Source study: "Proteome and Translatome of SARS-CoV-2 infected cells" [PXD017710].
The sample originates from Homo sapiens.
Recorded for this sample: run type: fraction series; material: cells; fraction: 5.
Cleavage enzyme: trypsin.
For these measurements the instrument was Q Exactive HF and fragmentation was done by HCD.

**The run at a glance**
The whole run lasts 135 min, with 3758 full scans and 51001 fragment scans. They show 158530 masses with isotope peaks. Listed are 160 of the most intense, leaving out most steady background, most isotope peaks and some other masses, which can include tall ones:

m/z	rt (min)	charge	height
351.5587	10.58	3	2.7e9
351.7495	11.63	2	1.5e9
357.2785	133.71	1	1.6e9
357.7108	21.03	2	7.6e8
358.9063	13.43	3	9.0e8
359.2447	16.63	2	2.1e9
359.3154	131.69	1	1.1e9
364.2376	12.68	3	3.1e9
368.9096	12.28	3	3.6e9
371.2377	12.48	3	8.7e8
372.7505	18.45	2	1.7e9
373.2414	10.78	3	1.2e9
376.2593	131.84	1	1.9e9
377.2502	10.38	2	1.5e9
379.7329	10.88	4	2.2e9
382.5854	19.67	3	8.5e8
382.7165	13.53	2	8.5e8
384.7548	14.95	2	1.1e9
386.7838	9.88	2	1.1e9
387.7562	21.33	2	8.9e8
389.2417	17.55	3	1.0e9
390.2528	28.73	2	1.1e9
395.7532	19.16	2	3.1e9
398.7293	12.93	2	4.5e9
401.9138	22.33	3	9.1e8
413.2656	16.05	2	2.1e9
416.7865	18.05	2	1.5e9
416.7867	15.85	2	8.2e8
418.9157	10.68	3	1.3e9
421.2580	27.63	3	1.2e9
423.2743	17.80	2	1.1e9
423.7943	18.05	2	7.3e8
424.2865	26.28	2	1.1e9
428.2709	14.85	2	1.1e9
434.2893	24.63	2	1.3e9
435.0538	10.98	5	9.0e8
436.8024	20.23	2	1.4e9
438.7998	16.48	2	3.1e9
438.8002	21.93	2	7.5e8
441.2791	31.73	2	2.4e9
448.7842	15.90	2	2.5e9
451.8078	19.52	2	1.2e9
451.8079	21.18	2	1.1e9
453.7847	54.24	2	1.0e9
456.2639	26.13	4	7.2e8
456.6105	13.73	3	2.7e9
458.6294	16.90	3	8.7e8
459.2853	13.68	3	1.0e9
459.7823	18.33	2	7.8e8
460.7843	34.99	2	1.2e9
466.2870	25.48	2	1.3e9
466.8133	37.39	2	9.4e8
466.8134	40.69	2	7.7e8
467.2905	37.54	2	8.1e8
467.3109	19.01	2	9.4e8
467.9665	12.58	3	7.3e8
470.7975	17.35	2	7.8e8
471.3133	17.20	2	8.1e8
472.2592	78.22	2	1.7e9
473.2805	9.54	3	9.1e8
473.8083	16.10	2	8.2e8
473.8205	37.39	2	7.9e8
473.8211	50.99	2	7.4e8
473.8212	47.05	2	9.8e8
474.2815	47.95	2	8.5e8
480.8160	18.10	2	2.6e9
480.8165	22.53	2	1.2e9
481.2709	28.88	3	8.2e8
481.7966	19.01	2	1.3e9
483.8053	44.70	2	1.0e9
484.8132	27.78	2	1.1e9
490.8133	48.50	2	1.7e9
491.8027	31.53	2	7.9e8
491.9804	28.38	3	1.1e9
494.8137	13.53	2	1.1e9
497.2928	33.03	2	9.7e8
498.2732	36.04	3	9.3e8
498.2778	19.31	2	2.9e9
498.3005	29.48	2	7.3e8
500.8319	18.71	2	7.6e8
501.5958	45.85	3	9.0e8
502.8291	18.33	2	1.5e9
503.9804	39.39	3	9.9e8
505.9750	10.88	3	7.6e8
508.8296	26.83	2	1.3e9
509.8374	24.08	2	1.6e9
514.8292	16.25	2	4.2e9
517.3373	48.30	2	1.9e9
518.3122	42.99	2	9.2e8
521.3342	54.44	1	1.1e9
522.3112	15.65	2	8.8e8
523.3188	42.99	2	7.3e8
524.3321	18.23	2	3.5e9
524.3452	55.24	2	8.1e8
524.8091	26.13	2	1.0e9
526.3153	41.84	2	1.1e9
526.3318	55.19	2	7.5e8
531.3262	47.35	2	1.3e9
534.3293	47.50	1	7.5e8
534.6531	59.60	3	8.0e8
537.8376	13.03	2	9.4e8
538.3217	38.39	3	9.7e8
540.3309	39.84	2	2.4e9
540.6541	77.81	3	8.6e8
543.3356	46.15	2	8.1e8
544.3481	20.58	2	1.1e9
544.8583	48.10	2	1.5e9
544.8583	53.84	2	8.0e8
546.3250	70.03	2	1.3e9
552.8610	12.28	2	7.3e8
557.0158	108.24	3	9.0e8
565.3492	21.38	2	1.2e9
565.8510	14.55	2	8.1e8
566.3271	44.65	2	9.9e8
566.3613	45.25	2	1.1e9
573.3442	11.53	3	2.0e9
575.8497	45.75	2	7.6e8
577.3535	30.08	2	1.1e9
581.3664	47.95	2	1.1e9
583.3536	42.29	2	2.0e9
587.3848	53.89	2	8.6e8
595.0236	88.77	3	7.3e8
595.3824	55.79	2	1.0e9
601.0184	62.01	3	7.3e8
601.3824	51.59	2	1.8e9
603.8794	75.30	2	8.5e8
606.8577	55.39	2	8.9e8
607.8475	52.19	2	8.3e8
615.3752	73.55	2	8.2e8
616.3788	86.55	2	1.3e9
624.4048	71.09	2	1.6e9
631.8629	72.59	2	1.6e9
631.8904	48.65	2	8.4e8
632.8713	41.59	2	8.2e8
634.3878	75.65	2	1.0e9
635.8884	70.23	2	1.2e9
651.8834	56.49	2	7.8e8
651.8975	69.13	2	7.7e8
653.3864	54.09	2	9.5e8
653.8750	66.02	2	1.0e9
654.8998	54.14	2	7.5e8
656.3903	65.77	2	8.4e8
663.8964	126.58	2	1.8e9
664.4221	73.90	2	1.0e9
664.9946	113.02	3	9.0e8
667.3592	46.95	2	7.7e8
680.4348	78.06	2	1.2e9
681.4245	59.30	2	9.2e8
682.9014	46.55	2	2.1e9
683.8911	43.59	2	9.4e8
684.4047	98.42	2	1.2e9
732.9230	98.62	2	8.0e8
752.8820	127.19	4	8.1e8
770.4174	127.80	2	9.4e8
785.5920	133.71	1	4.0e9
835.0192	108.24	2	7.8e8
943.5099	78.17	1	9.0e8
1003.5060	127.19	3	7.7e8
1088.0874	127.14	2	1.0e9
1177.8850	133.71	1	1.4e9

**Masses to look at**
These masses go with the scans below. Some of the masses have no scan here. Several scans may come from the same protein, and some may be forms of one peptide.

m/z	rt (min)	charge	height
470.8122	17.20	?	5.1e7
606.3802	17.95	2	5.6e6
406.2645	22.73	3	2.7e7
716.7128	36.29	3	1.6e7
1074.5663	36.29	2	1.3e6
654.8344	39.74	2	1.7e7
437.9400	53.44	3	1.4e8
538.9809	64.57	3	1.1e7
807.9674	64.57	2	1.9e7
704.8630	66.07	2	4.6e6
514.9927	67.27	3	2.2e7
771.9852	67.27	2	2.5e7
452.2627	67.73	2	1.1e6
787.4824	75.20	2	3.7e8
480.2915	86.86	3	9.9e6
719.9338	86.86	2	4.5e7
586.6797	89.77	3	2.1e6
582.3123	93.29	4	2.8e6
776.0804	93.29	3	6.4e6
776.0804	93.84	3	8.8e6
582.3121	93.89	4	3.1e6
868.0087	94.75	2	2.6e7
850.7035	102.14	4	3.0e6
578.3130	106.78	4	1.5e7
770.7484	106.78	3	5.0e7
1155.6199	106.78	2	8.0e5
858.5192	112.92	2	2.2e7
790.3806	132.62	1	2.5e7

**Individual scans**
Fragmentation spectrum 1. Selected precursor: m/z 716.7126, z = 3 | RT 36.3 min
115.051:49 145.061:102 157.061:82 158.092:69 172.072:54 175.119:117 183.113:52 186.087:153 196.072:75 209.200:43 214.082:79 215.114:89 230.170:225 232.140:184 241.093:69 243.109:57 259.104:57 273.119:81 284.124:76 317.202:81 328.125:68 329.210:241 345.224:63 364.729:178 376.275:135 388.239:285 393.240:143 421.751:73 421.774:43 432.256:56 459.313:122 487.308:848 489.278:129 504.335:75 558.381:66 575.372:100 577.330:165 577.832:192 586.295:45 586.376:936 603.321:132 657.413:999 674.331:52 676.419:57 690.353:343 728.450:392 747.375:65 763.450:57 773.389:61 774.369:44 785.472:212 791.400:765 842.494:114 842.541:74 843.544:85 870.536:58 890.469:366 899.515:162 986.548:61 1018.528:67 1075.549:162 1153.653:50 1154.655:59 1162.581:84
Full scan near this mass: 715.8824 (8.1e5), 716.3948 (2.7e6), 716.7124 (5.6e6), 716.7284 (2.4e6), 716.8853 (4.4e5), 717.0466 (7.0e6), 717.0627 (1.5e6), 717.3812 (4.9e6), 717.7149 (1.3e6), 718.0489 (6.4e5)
Potential peptides:
1) [TMT6plex]-SAVVAAGGGSSGQVTSNGSIGR [99%]
Source protein: Putative lipid scramblase CLPTM1 (CLPTM1, O96005)
Matched peaks:
115.051 49 int GG
145.061 102 int GS
157.061 82 ?
158.092 69 y1-NH3
172.072 54 int NG
175.119 117 y1
183.113 52 ?
186.087 153 int GQ
196.072 75 ?
209.200 43 ?
214.082 79 ?
215.114 89 y2-NH3
230.170 225 cleaved tag
232.140 184 y2
241.093 69 int SNG-H2O
243.109 57 int AGGG
259.104 57 int SNG
273.119 81 int SGQ
284.124 76 ?
317.202 81 b1
328.125 68 ?
329.210 241 ?
345.224 63 y3
364.729 178 ?
376.275 135 ?
388.239 285 b2
393.240 143 ?
421.751 73 ?
421.774 43 ?
432.256 56 y4
459.313 122 a3
487.308 848 b3
489.278 129 y5
504.335 75 ?
558.381 66 a4
575.372 100 ?
577.330 165 ?
577.832 192 ?
586.295 45 y6-NH3
586.376 936 b4
603.321 132 y6
657.413 999 b5
674.331 52 ?
676.419 57 ?
690.353 343 y7
728.450 392 b6
747.375 65 ?
763.450 57 ?
773.389 61 y8-H2O
774.369 44 y8-NH3
785.472 212 b7
791.400 765 y8
842.494 114 b8
842.541 74 ?
843.544 85 ?
870.536 58 ?
890.469 366 y9
899.515 162 b9
986.548 61 b10
1018.528 67 y10
1075.549 162 y11
1153.653 50 ?
1154.655 59 ?
1162.581 84 y12

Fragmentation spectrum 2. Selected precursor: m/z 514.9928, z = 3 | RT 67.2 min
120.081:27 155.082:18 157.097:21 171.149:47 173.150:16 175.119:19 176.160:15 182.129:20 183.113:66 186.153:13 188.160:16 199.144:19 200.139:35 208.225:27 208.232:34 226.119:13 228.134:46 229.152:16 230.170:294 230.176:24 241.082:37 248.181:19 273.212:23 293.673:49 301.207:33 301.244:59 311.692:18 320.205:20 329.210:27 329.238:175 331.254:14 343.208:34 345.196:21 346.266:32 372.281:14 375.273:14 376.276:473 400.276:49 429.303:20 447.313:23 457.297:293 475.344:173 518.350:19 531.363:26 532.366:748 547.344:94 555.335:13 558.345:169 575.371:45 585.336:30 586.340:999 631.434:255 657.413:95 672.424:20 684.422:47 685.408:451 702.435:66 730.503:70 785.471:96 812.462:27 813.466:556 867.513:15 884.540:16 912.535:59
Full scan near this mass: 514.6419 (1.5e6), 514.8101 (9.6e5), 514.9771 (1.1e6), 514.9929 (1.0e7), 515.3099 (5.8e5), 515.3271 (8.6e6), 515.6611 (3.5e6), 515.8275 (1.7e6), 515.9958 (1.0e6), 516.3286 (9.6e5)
Potential peptides:
1) [TMT6plex]-VQEVQVVGVK[TMT6plex] [99%]
Source protein: Medium-chain acyl-CoA ligase ACSF2, mitochondrial (ACSF2, Q96CM8)
Matched peaks:
120.081 27 ?
155.082 18 ?
157.097 21 int VG
171.149 47 int VV-CO
173.150 16 ?
175.119 19 ?
176.160 15 ?
182.129 20 ?
183.113 66 ?
186.153 13 ?
188.160 16 ?
199.144 19 int VV
200.139 35 int VQ-CO
208.225 27 ?
208.232 34 ?
226.119 13 ?
228.134 46 int VQ
229.152 16 ?
230.170 294 cleaved tag
230.176 24 ?
241.082 37 ?
248.181 19 ?
273.212 23 ?
293.673 49 ?
301.207 33 ?
301.244 59 a1
311.692 18 ?
320.205 20 ?
329.210 27 ?
329.238 175 b1
331.254 14 ?
343.208 34 ?
345.196 21 ?
346.266 32 ?
372.281 14 ?
375.273 14 ?
376.276 473 y1
400.276 49 ?
429.303 20 a2
447.313 23 ?
457.297 293 b2
475.344 173 y2
518.350 19 ?
531.363 26 ?
532.366 748 y3
547.344 94 ?
555.335 13 ?
558.345 169 a3
575.371 45 ?
585.336 30 ?
586.340 999 b3
631.434 255 y4
657.413 95 a4
672.424 20 ?
684.422 47 ?
685.408 451 b4
702.435 66 ?
730.503 70 y5
785.471 96 a5
812.462 27 ?
813.466 556 b5
867.513 15 ?
884.540 16 a6
912.535 59 b6

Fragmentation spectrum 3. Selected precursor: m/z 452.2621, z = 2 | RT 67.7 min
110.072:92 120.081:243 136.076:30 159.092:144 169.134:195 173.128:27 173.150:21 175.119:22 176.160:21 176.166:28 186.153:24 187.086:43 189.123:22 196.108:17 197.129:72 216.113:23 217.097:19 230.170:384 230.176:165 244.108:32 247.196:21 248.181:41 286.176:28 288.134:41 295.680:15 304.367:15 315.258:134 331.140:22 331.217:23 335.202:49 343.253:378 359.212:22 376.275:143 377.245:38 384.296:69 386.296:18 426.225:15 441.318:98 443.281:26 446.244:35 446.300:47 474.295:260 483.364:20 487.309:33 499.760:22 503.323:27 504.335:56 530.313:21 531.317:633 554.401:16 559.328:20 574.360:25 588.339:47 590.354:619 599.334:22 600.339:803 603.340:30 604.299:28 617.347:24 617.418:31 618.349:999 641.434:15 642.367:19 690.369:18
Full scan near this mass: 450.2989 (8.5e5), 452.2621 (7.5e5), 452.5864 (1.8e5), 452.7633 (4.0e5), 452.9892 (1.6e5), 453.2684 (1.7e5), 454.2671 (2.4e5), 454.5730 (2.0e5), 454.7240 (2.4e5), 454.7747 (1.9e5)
Potential peptides:
1) [TMT6plex]-LMGSPVA [85%]
Source protein: Serine/Arginine-related protein 53 (RSRC1, Q96IZ7)
Matched peaks:
110.072 92 ?
120.081 243 ?
136.076 30 ?
159.092 144 ?
169.134 195 int PV-CO
173.128 27 ?
173.150 21 ?
175.119 22 ?
176.160 21 ?
176.166 28 ?
186.153 24 ?
187.086 43 ?
189.123 22 y2
196.108 17 ?
197.129 72 int PV
216.113 23 ?
217.097 19 ?
230.170 384 cleaved tag
230.176 165 ?
244.108 32 ?
247.196 21 ?
248.181 41 ?
286.176 28 y3
288.134 41 ?
295.680 15 ?
304.367 15 ?
315.258 134 a1
331.140 22 ?
331.217 23 ?
335.202 49 ?
343.253 378 b1
359.212 22 ?
376.275 143 ?
377.245 38 ?
384.296 69 ?
386.296 18 ?
426.225 15 ?
441.318 98 ?
443.281 26 ?
446.244 35 ?
446.300 47 a2
474.295 260 b2
483.364 20 ?
487.309 33 ?
499.760 22 ?
503.323 27 a3
504.335 56 ?
530.313 21 ?
531.317 633 b3
554.401 16 ?
559.328 20 ?
574.360 25 ?
588.339 47 ?
590.354 619 a4
599.334 22 ?
600.339 803 b4-H2O
603.340 30 ?
604.299 28 ?
617.347 24 ?
617.418 31 ?
618.349 999 b4
641.434 15 ?
642.367 19 ?
690.369 18 ?

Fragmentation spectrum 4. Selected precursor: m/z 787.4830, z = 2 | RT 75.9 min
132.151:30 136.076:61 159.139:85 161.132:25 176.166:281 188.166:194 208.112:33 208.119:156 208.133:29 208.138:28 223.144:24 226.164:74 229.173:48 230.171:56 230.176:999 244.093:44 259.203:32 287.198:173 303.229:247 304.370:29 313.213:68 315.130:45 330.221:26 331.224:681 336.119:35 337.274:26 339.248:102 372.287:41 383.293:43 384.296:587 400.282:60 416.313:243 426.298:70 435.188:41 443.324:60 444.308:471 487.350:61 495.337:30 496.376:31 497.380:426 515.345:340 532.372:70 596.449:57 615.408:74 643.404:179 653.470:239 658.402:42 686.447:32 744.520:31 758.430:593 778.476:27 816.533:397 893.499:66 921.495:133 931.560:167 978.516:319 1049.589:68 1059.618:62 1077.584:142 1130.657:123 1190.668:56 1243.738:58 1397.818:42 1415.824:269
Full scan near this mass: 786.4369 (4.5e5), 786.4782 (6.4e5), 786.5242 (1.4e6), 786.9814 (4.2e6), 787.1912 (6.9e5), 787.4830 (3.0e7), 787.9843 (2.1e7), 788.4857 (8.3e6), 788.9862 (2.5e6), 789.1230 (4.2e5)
Potential peptides: not identified

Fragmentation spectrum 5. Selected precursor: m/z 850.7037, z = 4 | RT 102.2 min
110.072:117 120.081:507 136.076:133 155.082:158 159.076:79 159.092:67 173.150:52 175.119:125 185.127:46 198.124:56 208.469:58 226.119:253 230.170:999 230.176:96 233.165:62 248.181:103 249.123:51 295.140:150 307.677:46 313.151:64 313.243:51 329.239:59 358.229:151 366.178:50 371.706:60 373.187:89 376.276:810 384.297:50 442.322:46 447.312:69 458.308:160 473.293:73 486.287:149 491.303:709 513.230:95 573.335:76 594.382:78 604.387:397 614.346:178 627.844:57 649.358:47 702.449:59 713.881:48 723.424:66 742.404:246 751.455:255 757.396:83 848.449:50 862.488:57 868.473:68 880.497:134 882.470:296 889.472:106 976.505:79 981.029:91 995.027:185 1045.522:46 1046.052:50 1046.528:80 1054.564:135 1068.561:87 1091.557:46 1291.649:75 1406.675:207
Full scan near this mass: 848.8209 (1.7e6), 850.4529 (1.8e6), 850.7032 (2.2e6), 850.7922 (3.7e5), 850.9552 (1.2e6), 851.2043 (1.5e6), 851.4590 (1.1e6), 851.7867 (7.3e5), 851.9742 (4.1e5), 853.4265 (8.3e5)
Potential peptides:
1) [TMT6plex]-QQQQFSSLDDK[TMT6plex]PQFPGASAEFIDK[TMT6plex] picked at isotope +1 [99%]
Source protein: 2-oxoisovalerate dehydrogenase subunit alpha, mitochondrial (BCKDHA, P12694)
Matched peaks:
110.072 117 ?
120.081 507 imm F
136.076 133 ?
155.082 158 int PG
159.076 79 int AS
159.092 67 ?
173.150 52 ?
175.119 125 ?
185.127 46 ?
198.124 56 int PQ-CO
208.469 58 ?
226.119 253 int PQ
230.170 999 cleaved tag
230.176 96 ?
233.165 62 ?
248.181 103 ?
249.123 51 ?
295.140 150 ?
307.677 46 ?
313.151 64 int PGAS
313.243 51 ?
329.239 59 ?
358.229 151 b1
366.178 50 ?
371.706 60 ?
373.187 89 int PQF
376.276 810 y1
384.297 50 ?
442.322 46 ?
447.312 69 ?
458.308 160 ?
473.293 73 y2-H2O
486.287 149 b2
491.303 709 y2
513.230 95 int PGASAE
573.335 76 ?
594.382 78 ?
604.387 397 y3
614.346 178 b3
627.844 57 ?
649.358 47 ?
702.449 59 ?
713.881 48 ?
723.424 66 ?
742.404 246 b4
751.455 255 y4
757.396 83 ?
848.449 50 ?
862.488 57 y5-H2O
868.473 68 ?
880.497 134 y5
882.470 296 b11^2
889.472 106 b5
976.505 79 b6
981.029 91 ?
995.027 185 b13^2
1045.522 46 b7-H2O
1046.052 50 ?
1046.528 80 b7-H2O M+1
1054.564 135 ?
1068.561 87 b14^2
1091.557 46 ?
1291.649 75 b9
1406.675 207 b10

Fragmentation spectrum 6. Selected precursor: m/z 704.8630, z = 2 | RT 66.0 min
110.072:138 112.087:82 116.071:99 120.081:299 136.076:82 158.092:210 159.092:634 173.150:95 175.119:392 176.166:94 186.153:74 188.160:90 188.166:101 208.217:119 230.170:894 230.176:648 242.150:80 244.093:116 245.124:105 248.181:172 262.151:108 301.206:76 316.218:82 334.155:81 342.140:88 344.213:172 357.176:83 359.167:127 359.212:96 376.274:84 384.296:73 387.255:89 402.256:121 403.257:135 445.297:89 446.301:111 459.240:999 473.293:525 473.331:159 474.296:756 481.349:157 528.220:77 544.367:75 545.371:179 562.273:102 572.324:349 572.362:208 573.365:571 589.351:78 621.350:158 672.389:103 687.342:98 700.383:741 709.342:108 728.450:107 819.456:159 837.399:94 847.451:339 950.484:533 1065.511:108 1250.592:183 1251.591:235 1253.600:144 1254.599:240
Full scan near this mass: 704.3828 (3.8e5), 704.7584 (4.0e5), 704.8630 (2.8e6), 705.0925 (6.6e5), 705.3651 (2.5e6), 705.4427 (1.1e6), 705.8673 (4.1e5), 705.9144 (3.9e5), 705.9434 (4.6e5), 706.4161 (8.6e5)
Potential peptides:
1) [TMT6plex]-NDIQFWNSR [99%]
Source protein: Putative lipid scramblase CLPTM1 (CLPTM1, O96005)
Matched peaks:
110.072 138 ?
112.087 82 imm R-NH3
116.071 99 ?
120.081 299 imm F
136.076 82 ?
158.092 210 y1-NH3
159.092 634 imm W
173.150 95 ?
175.119 392 y1
176.166 94 ?
186.153 74 ?
188.160 90 ?
188.166 101 ?
208.217 119 ?
230.170 894 cleaved tag
230.176 648 ?
242.150 80 int IQ
244.093 116 ?
245.124 105 y2-NH3
248.181 172 ?
262.151 108 y2
301.206 76 ?
316.218 82 a1
334.155 81 int FW
342.140 88 ?
344.213 172 b1
357.176 83 int DIQ
359.167 127 y3-NH3
359.212 96 ?
376.274 84 ?
384.296 73 ?
387.255 89 ?
402.256 121 ?
403.257 135 ?
445.297 89 ?
446.301 111 ?
459.240 999 b2
473.293 525 ?
473.331 159 ?
474.296 756 ?
481.349 157 ?
528.220 77 ?
544.367 75 ?
545.371 179 ?
562.273 102 y4
572.324 349 b3
572.362 208 ?
573.365 571 ?
589.351 78 ?
621.350 158 ?
672.389 103 a4
687.342 98 ?
700.383 741 b4
709.342 108 y5
728.450 107 ?
819.456 159 a5
837.399 94 y6
847.451 339 b5
950.484 533 y7
1065.511 108 y8
1250.592 183 ?
1251.591 235 ?
1253.600 144 ?
1254.599 240 ?

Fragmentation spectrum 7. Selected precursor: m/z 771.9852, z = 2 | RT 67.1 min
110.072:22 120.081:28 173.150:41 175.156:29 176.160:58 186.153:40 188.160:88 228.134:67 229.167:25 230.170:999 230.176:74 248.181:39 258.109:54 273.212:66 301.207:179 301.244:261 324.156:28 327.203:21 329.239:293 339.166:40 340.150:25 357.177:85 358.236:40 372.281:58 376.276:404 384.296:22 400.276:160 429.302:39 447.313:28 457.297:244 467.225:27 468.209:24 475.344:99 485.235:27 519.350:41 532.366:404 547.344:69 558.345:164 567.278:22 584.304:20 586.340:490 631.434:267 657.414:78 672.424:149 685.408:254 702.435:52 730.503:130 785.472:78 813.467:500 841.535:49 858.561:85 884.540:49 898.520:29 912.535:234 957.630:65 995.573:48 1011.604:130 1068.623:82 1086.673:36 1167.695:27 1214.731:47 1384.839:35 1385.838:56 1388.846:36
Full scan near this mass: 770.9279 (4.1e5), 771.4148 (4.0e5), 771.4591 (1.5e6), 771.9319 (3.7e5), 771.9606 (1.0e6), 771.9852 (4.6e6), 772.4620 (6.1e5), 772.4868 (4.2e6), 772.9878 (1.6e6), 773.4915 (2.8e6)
The same neutral mass as scan 2, in a different charge state and at about the same time. The peaks in common include scan 2's b4, b5, b6, y1, y2, y3, y4 and y5.
Potential peptides:
1) [TMT6plex]-VQEVQVVGVK[TMT6plex] [99%]
Source protein: Medium-chain acyl-CoA ligase ACSF2, mitochondrial (ACSF2, Q96CM8)
Matched peaks:
110.072 22 ?
120.081 28 ?
173.150 41 ?
175.156 29 ?
176.160 58 ?
186.153 40 ?
188.160 88 ?
228.134 67 int VQ
229.167 25 ?
230.170 999 cleaved tag
230.176 74 ?
248.181 39 ?
258.109 54 int QE
273.212 66 ?
301.207 179 ?
301.244 261 a1
324.156 28 ?
327.203 21 int VQV
329.239 293 b1
339.166 40 int QEV-H2O
340.150 25 ?
357.177 85 int QEV
358.236 40 ?
372.281 58 ?
376.276 404 y1
384.296 22 ?
400.276 160 ?
429.302 39 a2
447.313 28 ?
457.297 244 b2
467.225 27 ?
468.209 24 ?
475.344 99 y2
485.235 27 int QEVQ
519.350 41 ?
532.366 404 y3
547.344 69 ?
558.345 164 a3
567.278 22 ?
584.304 20 ?
586.340 490 b3
631.434 267 y4
657.414 78 a4
672.424 149 ?
685.408 254 b4
702.435 52 ?
730.503 130 y5
785.472 78 a5
813.467 500 b5
841.535 49 y6-NH3
858.561 85 y6
884.540 49 a6
898.520 29 ?
912.535 234 b6
957.630 65 y7
995.573 48 ?
1011.604 130 b7
1068.623 82 b8
1086.673 36 y8
1167.695 27 b9
1214.731 47 y9
1384.839 35 ?
1385.838 56 ?
1388.846 36 ?

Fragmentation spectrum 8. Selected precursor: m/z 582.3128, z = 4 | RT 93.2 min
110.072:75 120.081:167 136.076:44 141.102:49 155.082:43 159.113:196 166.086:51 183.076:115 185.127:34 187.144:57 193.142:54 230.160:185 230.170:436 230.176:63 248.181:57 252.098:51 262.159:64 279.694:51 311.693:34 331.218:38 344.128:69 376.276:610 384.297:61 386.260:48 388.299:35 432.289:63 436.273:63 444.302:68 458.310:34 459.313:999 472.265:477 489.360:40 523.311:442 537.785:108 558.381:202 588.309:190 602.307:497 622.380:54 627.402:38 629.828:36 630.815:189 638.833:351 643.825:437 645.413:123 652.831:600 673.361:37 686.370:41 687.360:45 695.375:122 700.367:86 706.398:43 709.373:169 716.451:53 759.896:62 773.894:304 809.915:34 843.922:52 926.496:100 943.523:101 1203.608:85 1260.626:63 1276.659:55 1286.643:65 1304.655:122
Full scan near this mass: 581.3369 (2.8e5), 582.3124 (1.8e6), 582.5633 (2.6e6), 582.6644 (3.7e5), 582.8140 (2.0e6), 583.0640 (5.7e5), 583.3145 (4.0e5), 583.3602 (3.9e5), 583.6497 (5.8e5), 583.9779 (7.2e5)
Potential peptides:
1) [TMT6plex]-TIRPMDMETIEASVM[Oxidation]K[TMT6plex] [99%]
Source protein: Pyruvate dehydrogenase E1 component subunit beta, mitochondrial (PDHB, P11177)
Matched peaks:
110.072 75 ?
120.081 167 ?
136.076 44 ?
141.102 49 ?
155.082 43 ?
159.113 196 ?
166.086 51 ?
183.076 115 ?
185.127 34 ?
187.144 57 ?
193.142 54 ?
230.160 185 y2-CH4SO^2
230.170 436 cleaved tag
230.176 63 ?
248.181 57 ?
252.098 51 ?
262.159 64 y2^2
279.694 51 y3-CH4SO^2
311.693 34 y3^2
331.218 38 b1
344.128 69 int PMD
376.276 610 y1
384.297 61 ?
386.260 48 ?
388.299 35 ?
432.289 63 ?
436.273 63 ?
444.302 68 b2
458.310 34 ?
459.313 999 y2-CH4SO
472.265 477 b6^2
489.360 40 ?
523.311 442 y2
537.785 108 b7^2
558.381 202 y3-CH4SO
588.309 190 ?
602.307 497 b8^2
622.380 54 y3
627.402 38 ?
629.828 36 ?
630.815 189 ?
638.833 351 ?
643.825 437 b9-H2O^2
645.413 123 y4-CH4SO
652.831 600 b9^2
673.361 37 ?
686.370 41 ?
687.360 45 ?
695.375 122 ?
700.367 86 b10-H2O^2
706.398 43 ?
709.373 169 b10^2
716.451 53 y5-CH4SO
759.896 62 ?
773.894 304 b11^2
809.915 34 ?
843.922 52 b13-H2O^2
926.496 100 b6-NH3
943.523 101 b6
1203.608 85 b8
1260.626 63 ?
1276.659 55 a9
1286.643 65 b9-H2O
1304.655 122 b9

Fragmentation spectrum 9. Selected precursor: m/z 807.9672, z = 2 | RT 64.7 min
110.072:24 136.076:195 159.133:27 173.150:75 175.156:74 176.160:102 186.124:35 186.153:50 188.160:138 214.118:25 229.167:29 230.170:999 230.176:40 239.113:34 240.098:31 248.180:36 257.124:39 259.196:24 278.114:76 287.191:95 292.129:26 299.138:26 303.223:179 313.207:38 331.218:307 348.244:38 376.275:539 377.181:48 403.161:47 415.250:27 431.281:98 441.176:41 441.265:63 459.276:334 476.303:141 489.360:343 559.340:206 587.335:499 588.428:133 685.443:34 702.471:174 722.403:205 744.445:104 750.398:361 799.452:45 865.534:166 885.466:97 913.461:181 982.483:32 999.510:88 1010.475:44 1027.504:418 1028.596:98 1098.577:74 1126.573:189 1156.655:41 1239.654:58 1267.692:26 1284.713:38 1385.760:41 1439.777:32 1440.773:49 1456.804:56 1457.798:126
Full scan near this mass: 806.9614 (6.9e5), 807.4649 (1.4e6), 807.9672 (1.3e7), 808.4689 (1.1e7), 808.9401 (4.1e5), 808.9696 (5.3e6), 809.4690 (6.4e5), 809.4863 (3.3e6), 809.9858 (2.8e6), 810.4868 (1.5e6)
Potential peptides:
1) [TMT6plex]-TQQYYNVLK[TMT6plex] [99%]
Source protein: Medium-chain acyl-CoA ligase ACSF2, mitochondrial (ACSF2, Q96CM8)
Matched peaks:
110.072 24 ?
136.076 195 imm Y
159.133 27 ?
173.150 75 ?
175.156 74 ?
176.160 102 ?
186.124 35 int NV-CO
186.153 50 ?
188.160 138 ?
214.118 25 int NV
229.167 29 ?
230.170 999 cleaved tag
230.176 40 ?
239.113 34 ?
240.098 31 ?
248.180 36 ?
257.124 39 int QQ
259.196 24 ?
278.114 76 int YN
287.191 95 ?
292.129 26 int QY
299.138 26 ?
303.223 179 a1
313.207 38 ?
331.218 307 b1
348.244 38 ?
376.275 539 y1
377.181 48 int YNV
403.161 47 ?
415.250 27 ?
431.281 98 a2
441.176 41 int YYN
441.265 63 b2-H2O
459.276 334 b2
476.303 141 ?
489.360 343 y2
559.340 206 a3
587.335 499 b3
588.428 133 y3
685.443 34 y4-NH3
702.471 174 y4
722.403 205 a4
744.445 104 ?
750.398 361 b4
799.452 45 prec-NH3^2
865.534 166 y5
885.466 97 a5
913.461 181 b5
982.483 32 ?
999.510 88 a6
1010.475 44 b6-NH3
1027.504 418 b6
1028.596 98 y6
1098.577 74 a7
1126.573 189 b7
1156.655 41 y7
1239.654 58 b8
1267.692 26 y8-NH3
1284.713 38 y8
1385.760 41 ?
1439.777 32 ?
1440.773 49 ?
1456.804 56 ?
1457.798 126 ?

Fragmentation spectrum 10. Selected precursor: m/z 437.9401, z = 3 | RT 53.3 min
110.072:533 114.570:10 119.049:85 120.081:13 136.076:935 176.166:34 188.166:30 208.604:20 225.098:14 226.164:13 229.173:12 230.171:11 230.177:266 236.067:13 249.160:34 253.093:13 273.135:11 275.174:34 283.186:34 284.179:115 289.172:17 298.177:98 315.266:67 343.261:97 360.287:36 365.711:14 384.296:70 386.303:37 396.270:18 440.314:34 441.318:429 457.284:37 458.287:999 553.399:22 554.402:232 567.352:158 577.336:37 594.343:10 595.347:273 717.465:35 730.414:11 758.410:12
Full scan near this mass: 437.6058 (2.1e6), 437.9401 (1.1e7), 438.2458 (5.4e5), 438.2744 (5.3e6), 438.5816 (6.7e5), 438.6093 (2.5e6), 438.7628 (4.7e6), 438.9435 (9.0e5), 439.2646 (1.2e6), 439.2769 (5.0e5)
Potential peptides: unidentified

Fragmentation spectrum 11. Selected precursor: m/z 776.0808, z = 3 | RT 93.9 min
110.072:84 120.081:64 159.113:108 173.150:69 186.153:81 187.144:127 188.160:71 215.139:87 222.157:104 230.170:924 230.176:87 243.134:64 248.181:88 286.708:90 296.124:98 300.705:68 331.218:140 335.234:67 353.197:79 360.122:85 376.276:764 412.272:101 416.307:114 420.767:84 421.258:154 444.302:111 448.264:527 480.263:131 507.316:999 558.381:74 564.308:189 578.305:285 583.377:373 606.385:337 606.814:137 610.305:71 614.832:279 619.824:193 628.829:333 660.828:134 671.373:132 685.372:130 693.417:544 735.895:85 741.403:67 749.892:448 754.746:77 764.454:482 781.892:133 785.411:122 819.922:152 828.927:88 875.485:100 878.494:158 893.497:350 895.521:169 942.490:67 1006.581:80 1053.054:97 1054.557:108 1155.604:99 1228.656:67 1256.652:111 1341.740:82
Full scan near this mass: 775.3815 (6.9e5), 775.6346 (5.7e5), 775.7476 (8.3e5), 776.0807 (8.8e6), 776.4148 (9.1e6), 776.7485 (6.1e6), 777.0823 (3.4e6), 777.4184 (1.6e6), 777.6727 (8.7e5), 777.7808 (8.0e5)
Same neutral mass as scan 8, in a different charge state. A modification may sit on another residue here, which would move the fragments between the two sites. Shared peaks include that scan's b1, b2 and y1.
Potential peptides:
1) [TMT6plex]-TIRPM[Oxidation]DMETIEASVMK[TMT6plex] [98%]
Source protein: Pyruvate dehydrogenase E1 component subunit beta, mitochondrial (PDHB, P11177)
Matched peaks:
110.072 84 ?
120.081 64 ?
159.113 108 ?
173.150 69 ?
186.153 81 ?
187.144 127 int TI-CO
188.160 71 ?
215.139 87 int TI
222.157 104 ?
230.170 924 cleaved tag
230.176 87 ?
243.134 64 int IE
248.181 88 ?
286.708 90 ?
296.124 98 ?
300.705 68 b3^2
331.218 140 b1
335.234 67 ?
353.197 79 ?
360.122 85 int PM[Oxidation]D
376.276 764 y1
412.272 101 ?
416.307 114 a2
420.767 84 ?
421.258 154 ?
444.302 111 b2
448.264 527 ?
480.263 131 b6^2
507.316 999 y2
558.381 74 ?
564.308 189 ?
578.305 285 ?
583.377 373 b3-NH3
606.385 337 y3
606.814 137 ?
610.305 71 b8^2
614.832 279 ?
619.824 193 ?
628.829 333 ?
660.828 134 b9^2
671.373 132 ?
685.372 130 ?
693.417 544 y4
735.895 85 ?
741.403 67 ?
749.892 448 ?
754.746 77 prec-CH4SO^3
764.454 482 y5
781.892 133 b11^2
785.411 122 ?
819.922 152 ?
828.927 88 ?
875.485 100 y6-H2O
878.494 158 ?
893.497 350 y6
895.521 169 b6-CH4SO
942.490 67 b6-NH3
1006.581 80 y7
1053.054 97 ?
1054.557 108 ?
1155.604 99 b8-CH4SO
1228.656 67 ?
1256.652 111 b9-CH4SO
1341.740 82 ?

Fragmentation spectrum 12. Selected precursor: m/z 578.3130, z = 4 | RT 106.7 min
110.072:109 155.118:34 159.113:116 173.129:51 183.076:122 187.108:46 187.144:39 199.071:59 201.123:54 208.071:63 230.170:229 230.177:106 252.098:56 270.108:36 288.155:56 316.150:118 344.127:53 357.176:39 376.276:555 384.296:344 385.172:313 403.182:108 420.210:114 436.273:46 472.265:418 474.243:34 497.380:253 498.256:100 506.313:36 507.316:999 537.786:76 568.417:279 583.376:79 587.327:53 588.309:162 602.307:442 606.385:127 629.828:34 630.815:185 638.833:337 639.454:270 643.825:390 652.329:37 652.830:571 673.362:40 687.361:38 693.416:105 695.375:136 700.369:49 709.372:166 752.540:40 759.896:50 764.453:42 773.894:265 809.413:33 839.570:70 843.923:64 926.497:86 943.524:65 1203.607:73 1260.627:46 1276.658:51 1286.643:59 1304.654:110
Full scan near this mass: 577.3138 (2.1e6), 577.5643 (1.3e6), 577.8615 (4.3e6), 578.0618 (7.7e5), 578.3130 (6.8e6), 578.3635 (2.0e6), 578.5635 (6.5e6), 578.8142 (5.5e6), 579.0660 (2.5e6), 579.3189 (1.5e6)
Compared with scan 11, this peptide measures about 16.00 Da lighter. The peaks in common include that scan's y1, y2, y3, y4 and y5. Shifted by that mass, divided by the ion's charge: scan 11's b6^2 to 472.265, b8^2 to 602.307, b9^2 to 652.830, b11^2 to 773.894.
Potential peptides:
1) [TMT6plex]-TIRPMDMETIEASVMK[TMT6plex] [99%]
Source protein: Pyruvate dehydrogenase E1 component subunit beta, mitochondrial (PDHB, P11177)
Matched peaks:
110.072 109 ?
155.118 34 ?
159.113 116 int SV-CO
173.129 51 ?
183.076 122 ?
187.108 46 int SV
187.144 39 ?
199.071 59 ?
201.123 54 ?
208.071 63 ?
230.170 229 cleaved tag
230.177 106 ?
252.098 56 ?
270.108 36 ?
288.155 56 ?
316.150 118 ?
344.127 53 int PMD
357.176 39 ?
376.276 555 y1
384.296 344 ?
385.172 313 ?
403.182 108 ?
420.210 114 ?
436.273 46 ?
472.265 418 b6^2
474.243 34 ?
497.380 253 ?
498.256 100 ?
506.313 36 ?
507.316 999 y2
537.786 76 b7^2
568.417 279 ?
583.376 79 b3-NH3
587.327 53 ?
588.309 162 ?
602.307 442 b8^2
606.385 127 y3
629.828 34 ?
630.815 185 ?
638.833 337 ?
639.454 270 ?
643.825 390 b9-H2O^2
652.329 37 ?
652.830 571 b9^2
673.362 40 ?
687.361 38 ?
693.416 105 y4
695.375 136 ?
700.369 49 b10-H2O^2
709.372 166 b10^2
752.540 40 ?
759.896 50 ?
764.453 42 y5
773.894 265 b11^2
809.413 33 b12^2
839.570 70 ?
843.923 64 b13-H2O^2
926.497 86 b6-NH3
943.524 65 b6
1203.607 73 b8
1260.627 46 ?
1276.658 51 a9
1286.643 59 b9-H2O
1304.654 110 b9

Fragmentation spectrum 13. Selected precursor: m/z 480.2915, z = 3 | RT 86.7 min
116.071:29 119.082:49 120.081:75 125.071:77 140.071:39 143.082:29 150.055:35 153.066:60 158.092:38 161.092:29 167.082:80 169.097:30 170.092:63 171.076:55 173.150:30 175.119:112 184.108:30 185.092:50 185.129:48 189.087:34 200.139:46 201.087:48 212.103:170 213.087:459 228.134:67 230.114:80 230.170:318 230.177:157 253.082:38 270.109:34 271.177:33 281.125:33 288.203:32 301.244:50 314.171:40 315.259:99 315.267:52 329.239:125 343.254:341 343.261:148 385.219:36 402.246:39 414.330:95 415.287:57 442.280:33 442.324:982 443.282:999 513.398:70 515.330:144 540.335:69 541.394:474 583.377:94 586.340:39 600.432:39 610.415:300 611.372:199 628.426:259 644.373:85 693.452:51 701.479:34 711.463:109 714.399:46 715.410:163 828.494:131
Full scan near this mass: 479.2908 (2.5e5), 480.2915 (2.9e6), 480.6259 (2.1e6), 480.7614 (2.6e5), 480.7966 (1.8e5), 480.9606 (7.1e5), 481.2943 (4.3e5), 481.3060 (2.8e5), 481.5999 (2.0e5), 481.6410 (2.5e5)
Potential peptides:
1) [TMT6plex]-VNPALAELNLR [99%]
Source protein: Ribonuclease inhibitor (RNH1, P13489)
Matched peaks:
116.071 29 ?
119.082 49 ?
120.081 75 ?
125.071 77 ?
140.071 39 ?
143.082 29 ?
150.055 35 ?
153.066 60 ?
158.092 38 y1-NH3
161.092 29 ?
167.082 80 ?
169.097 30 ?
170.092 63 ?
171.076 55 ?
173.150 30 ?
175.119 112 y1
184.108 30 ?
185.092 50 ?
185.129 48 ?
189.087 34 ?
200.139 46 ?
201.087 48 ?
212.103 170 ?
213.087 459 ?
228.134 67 ?
230.114 80 ?
230.170 318 cleaved tag
230.177 157 ?
253.082 38 ?
270.109 34 ?
271.177 33 y2-NH3
281.125 33 ?
288.203 32 y2
301.244 50 a1
314.171 40 int LAE
315.259 99 ?
315.267 52 ?
329.239 125 b1
343.254 341 ?
343.261 148 ?
385.219 36 y3-NH3
402.246 39 y3
414.330 95 ?
415.287 57 a2
442.280 33 ?
442.324 982 ?
443.282 999 b2
513.398 70 ?
515.330 144 y4
540.335 69 b3
541.394 474 ?
583.377 94 a4
586.340 39 ?
600.432 39 ?
610.415 300 ?
611.372 199 b4
628.426 259 ?
644.373 85 y5
693.452 51 ?
701.479 34 ?
711.463 109 ?
714.399 46 ?
715.410 163 y6
828.494 131 y7

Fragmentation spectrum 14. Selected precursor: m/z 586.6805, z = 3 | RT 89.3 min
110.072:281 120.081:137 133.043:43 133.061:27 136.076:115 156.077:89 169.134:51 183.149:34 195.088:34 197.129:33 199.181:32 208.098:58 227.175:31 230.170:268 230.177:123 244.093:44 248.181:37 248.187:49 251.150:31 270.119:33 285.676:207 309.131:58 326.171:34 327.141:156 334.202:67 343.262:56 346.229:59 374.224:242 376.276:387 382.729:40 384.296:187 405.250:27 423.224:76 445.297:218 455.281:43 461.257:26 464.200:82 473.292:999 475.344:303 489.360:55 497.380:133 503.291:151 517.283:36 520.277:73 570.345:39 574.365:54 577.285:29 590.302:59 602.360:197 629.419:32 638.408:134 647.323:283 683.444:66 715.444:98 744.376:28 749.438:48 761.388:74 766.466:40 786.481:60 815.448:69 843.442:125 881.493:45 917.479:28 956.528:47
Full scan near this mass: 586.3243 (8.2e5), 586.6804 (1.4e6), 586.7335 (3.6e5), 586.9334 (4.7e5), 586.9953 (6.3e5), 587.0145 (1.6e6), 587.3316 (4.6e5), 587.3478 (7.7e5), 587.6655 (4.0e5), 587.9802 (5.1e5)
Potential peptides:
1) [TMT6plex]-GSVPPPLDQYVK[TMT6plex] [99%]
Source protein: Putative lipid scramblase CLPTM1 (CLPTM1, O96005)
Matched peaks:
110.072 281 ?
120.081 137 ?
133.043 43 ?
133.061 27 ?
136.076 115 imm Y
156.077 89 ?
169.134 51 ?
183.149 34 ?
195.088 34 ?
197.129 33 ?
199.181 32 ?
208.098 58 ?
227.175 31 ?
230.170 268 cleaved tag
230.177 123 ?
244.093 44 ?
248.181 37 ?
248.187 49 ?
251.150 31 ?
270.119 33 ?
285.676 207 ?
309.131 58 ?
326.171 34 int PLD
327.141 156 ?
334.202 67 ?
343.262 56 ?
346.229 59 a2
374.224 242 b2
376.276 387 y1
382.729 40 ?
384.296 187 ?
405.250 27 int PPPL
423.224 76 int PPLD
445.297 218 a3
455.281 43 b3-H2O
461.257 26 ?
464.200 82 ?
473.292 999 b3
475.344 303 y2
489.360 55 ?
497.380 133 ?
503.291 151 ?
517.283 36 ?
520.277 73 int PPPLD
570.345 39 b4
574.365 54 ?
577.285 29 ?
590.302 59 ?
602.360 197 ?
629.419 32 ?
638.408 134 y3
647.323 283 ?
683.444 66 ?
715.444 98 ?
744.376 28 ?
749.438 48 y4-NH3
761.388 74 ?
766.466 40 y4
786.481 60 ?
815.448 69 ?
843.442 125 ?
881.493 45 y5
917.479 28 ?
956.528 47 ?

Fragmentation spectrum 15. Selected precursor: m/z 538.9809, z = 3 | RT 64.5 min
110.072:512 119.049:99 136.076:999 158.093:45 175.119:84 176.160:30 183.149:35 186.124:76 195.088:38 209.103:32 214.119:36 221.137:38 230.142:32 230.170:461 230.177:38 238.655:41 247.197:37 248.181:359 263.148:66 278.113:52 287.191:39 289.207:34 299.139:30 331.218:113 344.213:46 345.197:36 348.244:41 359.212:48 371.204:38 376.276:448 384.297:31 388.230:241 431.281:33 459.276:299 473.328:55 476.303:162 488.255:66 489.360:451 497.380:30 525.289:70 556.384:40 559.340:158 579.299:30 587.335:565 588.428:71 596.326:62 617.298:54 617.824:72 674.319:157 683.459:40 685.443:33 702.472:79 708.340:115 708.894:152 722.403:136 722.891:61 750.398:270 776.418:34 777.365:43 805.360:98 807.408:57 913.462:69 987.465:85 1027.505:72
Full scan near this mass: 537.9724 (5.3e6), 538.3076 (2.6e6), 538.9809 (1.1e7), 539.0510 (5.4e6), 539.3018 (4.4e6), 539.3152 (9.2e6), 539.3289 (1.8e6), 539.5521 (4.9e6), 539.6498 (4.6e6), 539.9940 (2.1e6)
Same neutral mass as scan 9, at another charge and at about the same time. Recurring here: that scan's b3, b4, b5, b6, y1, y2, y3 and y4.
Potential peptides:
1) [TMT6plex]-TQQYYNVLK[TMT6plex] [99%]
Source protein: Medium-chain acyl-CoA ligase ACSF2, mitochondrial (ACSF2, Q96CM8)
Matched peaks:
110.072 512 ?
119.049 99 ?
136.076 999 imm Y
158.093 45 ?
175.119 84 ?
176.160 30 ?
183.149 35 ?
186.124 76 int NV-CO
195.088 38 ?
209.103 32 ?
214.119 36 int NV
221.137 38 ?
230.142 32 ?
230.170 461 cleaved tag
230.177 38 ?
238.655 41 ?
247.197 37 ?
248.181 359 ?
263.148 66 ?
278.113 52 int YN
287.191 39 ?
289.207 34 ?
299.139 30 ?
331.218 113 b1
344.213 46 ?
345.197 36 ?
348.244 41 ?
359.212 48 ?
371.204 38 ?
376.276 448 y1
384.297 31 ?
388.230 241 ?
431.281 33 a2
459.276 299 b2
473.328 55 ?
476.303 162 ?
488.255 66 ?
489.360 451 y2
497.380 30 ?
525.289 70 ?
556.384 40 ?
559.340 158 a3
579.299 30 ?
587.335 565 b3
588.428 71 y3
596.326 62 ?
617.298 54 ?
617.824 72 ?
674.319 157 ?
683.459 40 ?
685.443 33 y4-NH3
702.472 79 y4
708.340 115 ?
708.894 152 ?
722.403 136 a4
722.891 61 ?
750.398 270 b4
776.418 34 ?
777.365 43 ?
805.360 98 ?
807.408 57 ?
913.462 69 b5
987.465 85 ?
1027.505 72 b6

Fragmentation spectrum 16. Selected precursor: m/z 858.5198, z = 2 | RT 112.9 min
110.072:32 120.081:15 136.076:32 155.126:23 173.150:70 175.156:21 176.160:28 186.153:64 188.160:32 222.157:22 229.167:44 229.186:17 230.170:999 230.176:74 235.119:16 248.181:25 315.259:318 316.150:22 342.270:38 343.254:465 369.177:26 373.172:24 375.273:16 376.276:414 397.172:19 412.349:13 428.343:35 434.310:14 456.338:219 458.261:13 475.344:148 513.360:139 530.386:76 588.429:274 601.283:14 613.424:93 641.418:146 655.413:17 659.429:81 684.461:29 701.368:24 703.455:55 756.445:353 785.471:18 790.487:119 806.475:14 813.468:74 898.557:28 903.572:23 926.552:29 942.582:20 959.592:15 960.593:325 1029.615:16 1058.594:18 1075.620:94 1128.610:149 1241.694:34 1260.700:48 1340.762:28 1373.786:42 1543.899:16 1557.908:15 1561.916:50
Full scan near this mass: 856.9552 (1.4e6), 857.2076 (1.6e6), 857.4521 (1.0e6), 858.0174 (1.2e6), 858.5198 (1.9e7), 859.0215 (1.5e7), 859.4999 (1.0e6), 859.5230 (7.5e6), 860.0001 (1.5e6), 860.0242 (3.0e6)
Potential peptides: unidentified

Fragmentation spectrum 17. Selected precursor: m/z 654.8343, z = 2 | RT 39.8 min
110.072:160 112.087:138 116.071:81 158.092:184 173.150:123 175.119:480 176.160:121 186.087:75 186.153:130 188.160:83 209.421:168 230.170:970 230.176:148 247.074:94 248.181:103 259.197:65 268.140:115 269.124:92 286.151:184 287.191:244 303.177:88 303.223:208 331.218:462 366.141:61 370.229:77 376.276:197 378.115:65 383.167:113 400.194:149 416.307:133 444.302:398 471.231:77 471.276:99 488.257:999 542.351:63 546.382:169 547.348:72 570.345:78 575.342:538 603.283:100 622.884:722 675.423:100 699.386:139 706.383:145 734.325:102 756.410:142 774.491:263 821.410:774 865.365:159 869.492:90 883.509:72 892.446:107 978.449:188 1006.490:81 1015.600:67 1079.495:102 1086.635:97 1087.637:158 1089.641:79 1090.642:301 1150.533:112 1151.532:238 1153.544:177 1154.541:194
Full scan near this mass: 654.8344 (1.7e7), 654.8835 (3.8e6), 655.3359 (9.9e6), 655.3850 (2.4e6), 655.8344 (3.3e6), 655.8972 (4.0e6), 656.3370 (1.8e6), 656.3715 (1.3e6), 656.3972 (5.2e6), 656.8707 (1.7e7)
Potential peptides:
1) [TMT6plex]-TLMMDANQR [99%]
Source protein: Mitochondrial enolase superfamily member 1 (ENOSF1, Q7L5Y1)
Matched peaks:
110.072 160 ?
112.087 138 imm R-NH3
116.071 81 ?
158.092 184 y1-NH3
173.150 123 ?
175.119 480 y1
176.160 121 ?
186.087 75 int AN
186.153 130 ?
188.160 83 ?
209.421 168 ?
230.170 970 cleaved tag
230.176 148 ?
247.074 94 int MD
248.181 103 ?
259.197 65 ?
268.140 115 ?
269.124 92 ?
286.151 184 y2-NH3
287.191 244 ?
303.177 88 y2
303.223 208 a1
331.218 462 b1
366.141 61 ?
370.229 77 ?
376.276 197 ?
378.115 65 int MMD
383.167 113 ?
400.194 149 y3-NH3
416.307 133 a2
444.302 398 b2
471.231 77 y4-NH3
471.276 99 ?
488.257 999 y4
542.351 63 ?
546.382 169 ?
547.348 72 a3
570.345 78 ?
575.342 538 b3
603.283 100 y5
622.884 722 ?
675.423 100 ?
699.386 139 ?
706.383 145 b4
734.325 102 y6
756.410 142 ?
774.491 263 ?
821.410 774 b5
865.365 159 y7
869.492 90 ?
883.509 72 ?
892.446 107 b6
978.449 188 y8
1006.490 81 b7
1015.600 67 ?
1079.495 102 ?
1086.635 97 ?
1087.637 158 ?
1089.641 79 ?
1090.642 301 ?
1150.533 112 ?
1151.532 238 ?
1153.544 177 ?
1154.541 194 ?

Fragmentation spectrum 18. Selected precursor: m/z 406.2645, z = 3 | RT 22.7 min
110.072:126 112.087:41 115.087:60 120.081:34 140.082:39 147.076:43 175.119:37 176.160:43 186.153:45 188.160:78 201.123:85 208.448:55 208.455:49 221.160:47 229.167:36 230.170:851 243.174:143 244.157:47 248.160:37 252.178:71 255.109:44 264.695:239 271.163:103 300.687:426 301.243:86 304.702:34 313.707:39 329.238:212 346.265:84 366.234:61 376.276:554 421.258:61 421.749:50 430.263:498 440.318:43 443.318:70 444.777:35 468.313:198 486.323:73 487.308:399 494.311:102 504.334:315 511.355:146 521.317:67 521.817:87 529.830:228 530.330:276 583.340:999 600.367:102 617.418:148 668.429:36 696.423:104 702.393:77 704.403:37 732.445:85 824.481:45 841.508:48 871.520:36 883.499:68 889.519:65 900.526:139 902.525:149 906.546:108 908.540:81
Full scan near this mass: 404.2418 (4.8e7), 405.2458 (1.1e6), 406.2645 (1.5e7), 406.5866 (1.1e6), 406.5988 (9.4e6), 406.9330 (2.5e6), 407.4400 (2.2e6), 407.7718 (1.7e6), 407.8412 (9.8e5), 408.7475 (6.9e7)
Potential peptides:
1) [TMT6plex]-DRVIGAK[TMT6plex] [65%]
Source protein: ATP-binding cassette sub-family A member 13 (ABCA13, Q86UQ4), if the peptide is right
Matched peaks:
110.072 126 ?
112.087 41 imm R-NH3
115.087 60 ?
120.081 34 ?
140.082 39 ?
147.076 43 ?
175.119 37 ?
176.160 43 ?
186.153 45 ?
188.160 78 ?
201.123 85 ?
208.448 55 ?
208.455 49 ?
221.160 47 ?
229.167 36 ?
230.170 851 cleaved tag
243.174 143 ?
244.157 47 y3-NH3^2
248.160 37 ?
252.178 71 ?
255.109 44 ?
264.695 239 ?
271.163 103 ?
300.687 426 b3^2
301.243 86 ?
304.702 34 ?
313.707 39 ?
329.238 212 ?
346.265 84 ?
366.234 61 ?
376.276 554 y1
421.258 61 b6^2
421.749 50 ?
430.263 498 ?
440.318 43 ?
443.318 70 ?
444.777 35 ?
468.313 198 ?
486.323 73 y3-H2O
487.308 399 y3-NH3
494.311 102 ?
504.334 315 y3
511.355 146 ?
521.317 67 ?
521.817 87 ?
529.830 228 ?
530.330 276 ?
583.340 999 b3-NH3
600.367 102 b3
617.418 148 y4
668.429 36 ?
696.423 104 b4-NH3
702.393 77 ?
704.403 37 ?
732.445 85 ?
824.481 45 b6-NH3
841.508 48 b6
871.520 36 ?
883.499 68 ?
889.519 65 ?
900.526 139 ?
902.525 149 ?
906.546 108 ?
908.540 81 ?

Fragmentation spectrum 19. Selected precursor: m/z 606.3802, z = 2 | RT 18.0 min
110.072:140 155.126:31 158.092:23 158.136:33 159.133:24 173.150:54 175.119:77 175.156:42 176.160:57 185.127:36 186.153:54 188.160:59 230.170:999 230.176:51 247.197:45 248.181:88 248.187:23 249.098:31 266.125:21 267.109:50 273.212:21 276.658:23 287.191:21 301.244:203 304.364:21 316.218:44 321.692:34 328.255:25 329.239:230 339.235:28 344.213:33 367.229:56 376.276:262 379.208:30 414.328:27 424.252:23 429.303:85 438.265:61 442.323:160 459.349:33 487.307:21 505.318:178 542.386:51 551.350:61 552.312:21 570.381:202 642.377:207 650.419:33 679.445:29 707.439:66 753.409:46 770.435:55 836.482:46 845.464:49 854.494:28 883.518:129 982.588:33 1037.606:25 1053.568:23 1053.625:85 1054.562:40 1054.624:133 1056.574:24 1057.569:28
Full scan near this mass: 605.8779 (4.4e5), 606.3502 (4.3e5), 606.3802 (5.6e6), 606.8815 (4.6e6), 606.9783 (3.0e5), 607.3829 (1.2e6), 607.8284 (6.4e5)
Potential peptides:
1) [TMT6plex]-LVAGHEK[TMT6plex] [25%]
2) [TMT6plex]-VIHAGEK[TMT6plex] [10%]
Source protein: Frizzled-8 (FZD8, Q9H461), if the peptide is right
Matched peaks (first sequence):
110.072 140 imm H
155.126 31 ?
158.092 23 ?
158.136 33 ?
159.133 24 ?
173.150 54 ?
175.119 77 ?
175.156 42 ?
176.160 57 ?
185.127 36 ?
186.153 54 ?
188.160 59 ?
230.170 999 cleaved tag
230.176 51 ?
247.197 45 ?
248.181 88 ?
248.187 23 ?
249.098 31 ?
266.125 21 int AGH
267.109 50 ?
273.212 21 ?
276.658 23 ?
287.191 21 ?
301.244 203 ?
304.364 21 ?
316.218 44 ?
321.692 34 ?
328.255 25 ?
329.239 230 ?
339.235 28 ?
344.213 33 ?
367.229 56 ?
376.276 262 y1
379.208 30 ?
414.328 27 a2
424.252 23 ?
429.303 85 ?
438.265 61 ?
442.323 160 b2
459.349 33 ?
487.307 21 y2-H2O
505.318 178 y2
542.386 51 a4
551.350 61 ?
552.312 21 ?
570.381 202 b4
642.377 207 y3
650.419 33 ?
679.445 29 a5
707.439 66 b5
753.409 46 y5-NH3
770.435 55 y5
836.482 46 b6
845.464 49 ?
854.494 28 ?
883.518 129 ?
982.588 33 ?
1037.606 25 ?
1053.568 23 ?
1053.625 85 ?
1054.562 40 ?
1054.624 133 ?
1056.574 24 ?
1057.569 28 ?

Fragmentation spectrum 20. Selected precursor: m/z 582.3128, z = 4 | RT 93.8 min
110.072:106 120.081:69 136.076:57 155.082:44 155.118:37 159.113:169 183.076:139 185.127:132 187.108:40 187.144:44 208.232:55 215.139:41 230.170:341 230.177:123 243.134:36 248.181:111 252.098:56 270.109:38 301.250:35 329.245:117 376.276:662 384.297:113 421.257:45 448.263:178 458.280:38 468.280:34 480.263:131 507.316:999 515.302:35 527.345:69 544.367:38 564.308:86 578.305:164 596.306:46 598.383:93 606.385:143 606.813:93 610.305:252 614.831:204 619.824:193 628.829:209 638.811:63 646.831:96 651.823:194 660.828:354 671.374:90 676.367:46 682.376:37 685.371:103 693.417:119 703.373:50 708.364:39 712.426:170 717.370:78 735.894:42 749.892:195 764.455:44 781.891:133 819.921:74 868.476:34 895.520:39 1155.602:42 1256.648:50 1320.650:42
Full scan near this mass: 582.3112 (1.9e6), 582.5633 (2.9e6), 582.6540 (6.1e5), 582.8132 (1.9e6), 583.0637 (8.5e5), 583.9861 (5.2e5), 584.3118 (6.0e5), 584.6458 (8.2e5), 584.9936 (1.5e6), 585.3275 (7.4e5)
The same neutral mass as scan 11, at another charge and at about the same time. The peaks in common include scan 11's b8^2, b9^2, b11^2, y1, y2, y3, y4 and y5.
Potential peptides:
1) [TMT6plex]-TIRPM[Oxidation]DMETIEASVMK[TMT6plex] [95%]
Source protein: Pyruvate dehydrogenase E1 component subunit beta, mitochondrial (PDHB, P11177)
Matched peaks:
110.072 106 ?
120.081 69 ?
136.076 57 ?
155.082 44 ?
155.118 37 ?
159.113 169 int SV-CO
183.076 139 ?
185.127 132 ?
187.108 40 int SV
187.144 44 int TI-CO
208.232 55 ?
215.139 41 int TI
230.170 341 cleaved tag
230.177 123 ?
243.134 36 int IE
248.181 111 ?
252.098 56 ?
270.109 38 ?
301.250 35 ?
329.245 117 ?
376.276 662 y1
384.297 113 ?
421.257 45 ?
448.263 178 ?
458.280 38 ?
468.280 34 ?
480.263 131 b6^2
507.316 999 y2
515.302 35 ?
527.345 69 ?
544.367 38 ?
564.308 86 ?
578.305 164 ?
596.306 46 ?
598.383 93 ?
606.385 143 y3
606.813 93 ?
610.305 252 b8^2
614.831 204 ?
619.824 193 ?
628.829 209 ?
638.811 63 ?
646.831 96 ?
651.823 194 b9-H2O^2
660.828 354 b9^2
671.374 90 ?
676.367 46 ?
682.376 37 ?
685.371 103 ?
693.417 119 y4
703.373 50 ?
708.364 39 b10-H2O^2
712.426 170 ?
717.370 78 b10^2
735.894 42 ?
749.892 195 ?
764.455 44 y5
781.891 133 b11^2
819.921 74 ?
868.476 34 ?
895.520 39 b6-CH4SO
1155.602 42 b8-CH4SO
1256.648 50 b9-CH4SO
1320.650 42 b9

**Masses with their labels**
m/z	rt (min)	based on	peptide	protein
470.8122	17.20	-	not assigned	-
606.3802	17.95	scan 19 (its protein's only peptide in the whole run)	[TMT6plex]-LVAGHEK[TMT6plex] (only a guess)	FZD8, if the peptide is right (rests on one peptide)
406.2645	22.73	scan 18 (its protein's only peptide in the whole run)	[TMT6plex]-DRVIGAK[TMT6plex] (uncertain)	ABCA13, if the peptide is right (rests on one peptide)
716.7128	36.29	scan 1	[TMT6plex]-SAVVAAGGGSSGQVTSNGSIGR	CLPTM1
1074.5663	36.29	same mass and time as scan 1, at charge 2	[TMT6plex]-SAVVAAGGGSSGQVTSNGSIGR	CLPTM1
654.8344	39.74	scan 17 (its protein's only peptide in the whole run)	[TMT6plex]-TLMMDANQR	ENOSF1 (rests on one peptide)
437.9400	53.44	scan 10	not assigned	-
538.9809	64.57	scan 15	[TMT6plex]-TQQYYNVLK[TMT6plex]	ACSF2
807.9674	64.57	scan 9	[TMT6plex]-TQQYYNVLK[TMT6plex]	ACSF2
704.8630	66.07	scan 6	[TMT6plex]-NDIQFWNSR	CLPTM1
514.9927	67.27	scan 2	[TMT6plex]-VQEVQVVGVK[TMT6plex]	ACSF2
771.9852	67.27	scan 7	[TMT6plex]-VQEVQVVGVK[TMT6plex]	ACSF2
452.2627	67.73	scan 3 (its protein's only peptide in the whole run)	[TMT6plex]-LMGSPVA	RSRC1 (rests on one peptide)
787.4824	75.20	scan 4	not assigned	-
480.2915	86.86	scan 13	[TMT6plex]-VNPALAELNLR	RNH1
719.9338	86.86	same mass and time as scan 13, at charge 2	[TMT6plex]-VNPALAELNLR	RNH1
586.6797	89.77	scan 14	[TMT6plex]-GSVPPPLDQYVK[TMT6plex]	CLPTM1
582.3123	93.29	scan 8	[TMT6plex]-TIRPMDMETIEASVM[Oxidation]K[TMT6plex]	PDHB
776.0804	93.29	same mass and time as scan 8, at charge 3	[TMT6plex]-TIRPMDMETIEASVM[Oxidation]K[TMT6plex]	PDHB
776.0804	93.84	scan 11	[TMT6plex]-TIRPM[Oxidation]DMETIEASVMK[TMT6plex]	PDHB
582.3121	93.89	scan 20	[TMT6plex]-TIRPM[Oxidation]DMETIEASVMK[TMT6plex]	PDHB
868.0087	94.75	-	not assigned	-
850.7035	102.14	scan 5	[TMT6plex]-QQQQFSSLDDK[TMT6plex]PQFPGASAEFIDK[TMT6plex] picked at isotope +1	BCKDHA
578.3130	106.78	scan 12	[TMT6plex]-TIRPMDMETIEASVMK[TMT6plex]	PDHB
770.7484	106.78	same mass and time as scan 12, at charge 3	[TMT6plex]-TIRPMDMETIEASVMK[TMT6plex]	PDHB
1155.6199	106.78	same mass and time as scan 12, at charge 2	[TMT6plex]-TIRPMDMETIEASVMK[TMT6plex]	PDHB
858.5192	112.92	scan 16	not assigned	-
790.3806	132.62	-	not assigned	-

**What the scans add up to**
- Scans 1, 6 and 14: 3 peptides of Putative lipid scramblase CLPTM1 (CLPTM1, O96005). These scans cover residues 12-33, 256-267 and 377-385 of its 669 residues.
- Scans 2, 7, 9 and 15: 2 peptides of Medium-chain acyl-CoA ligase ACSF2, mitochondrial (ACSF2, Q96CM8). These scans cover residues 183-191 and 535-544 of its 615 residues.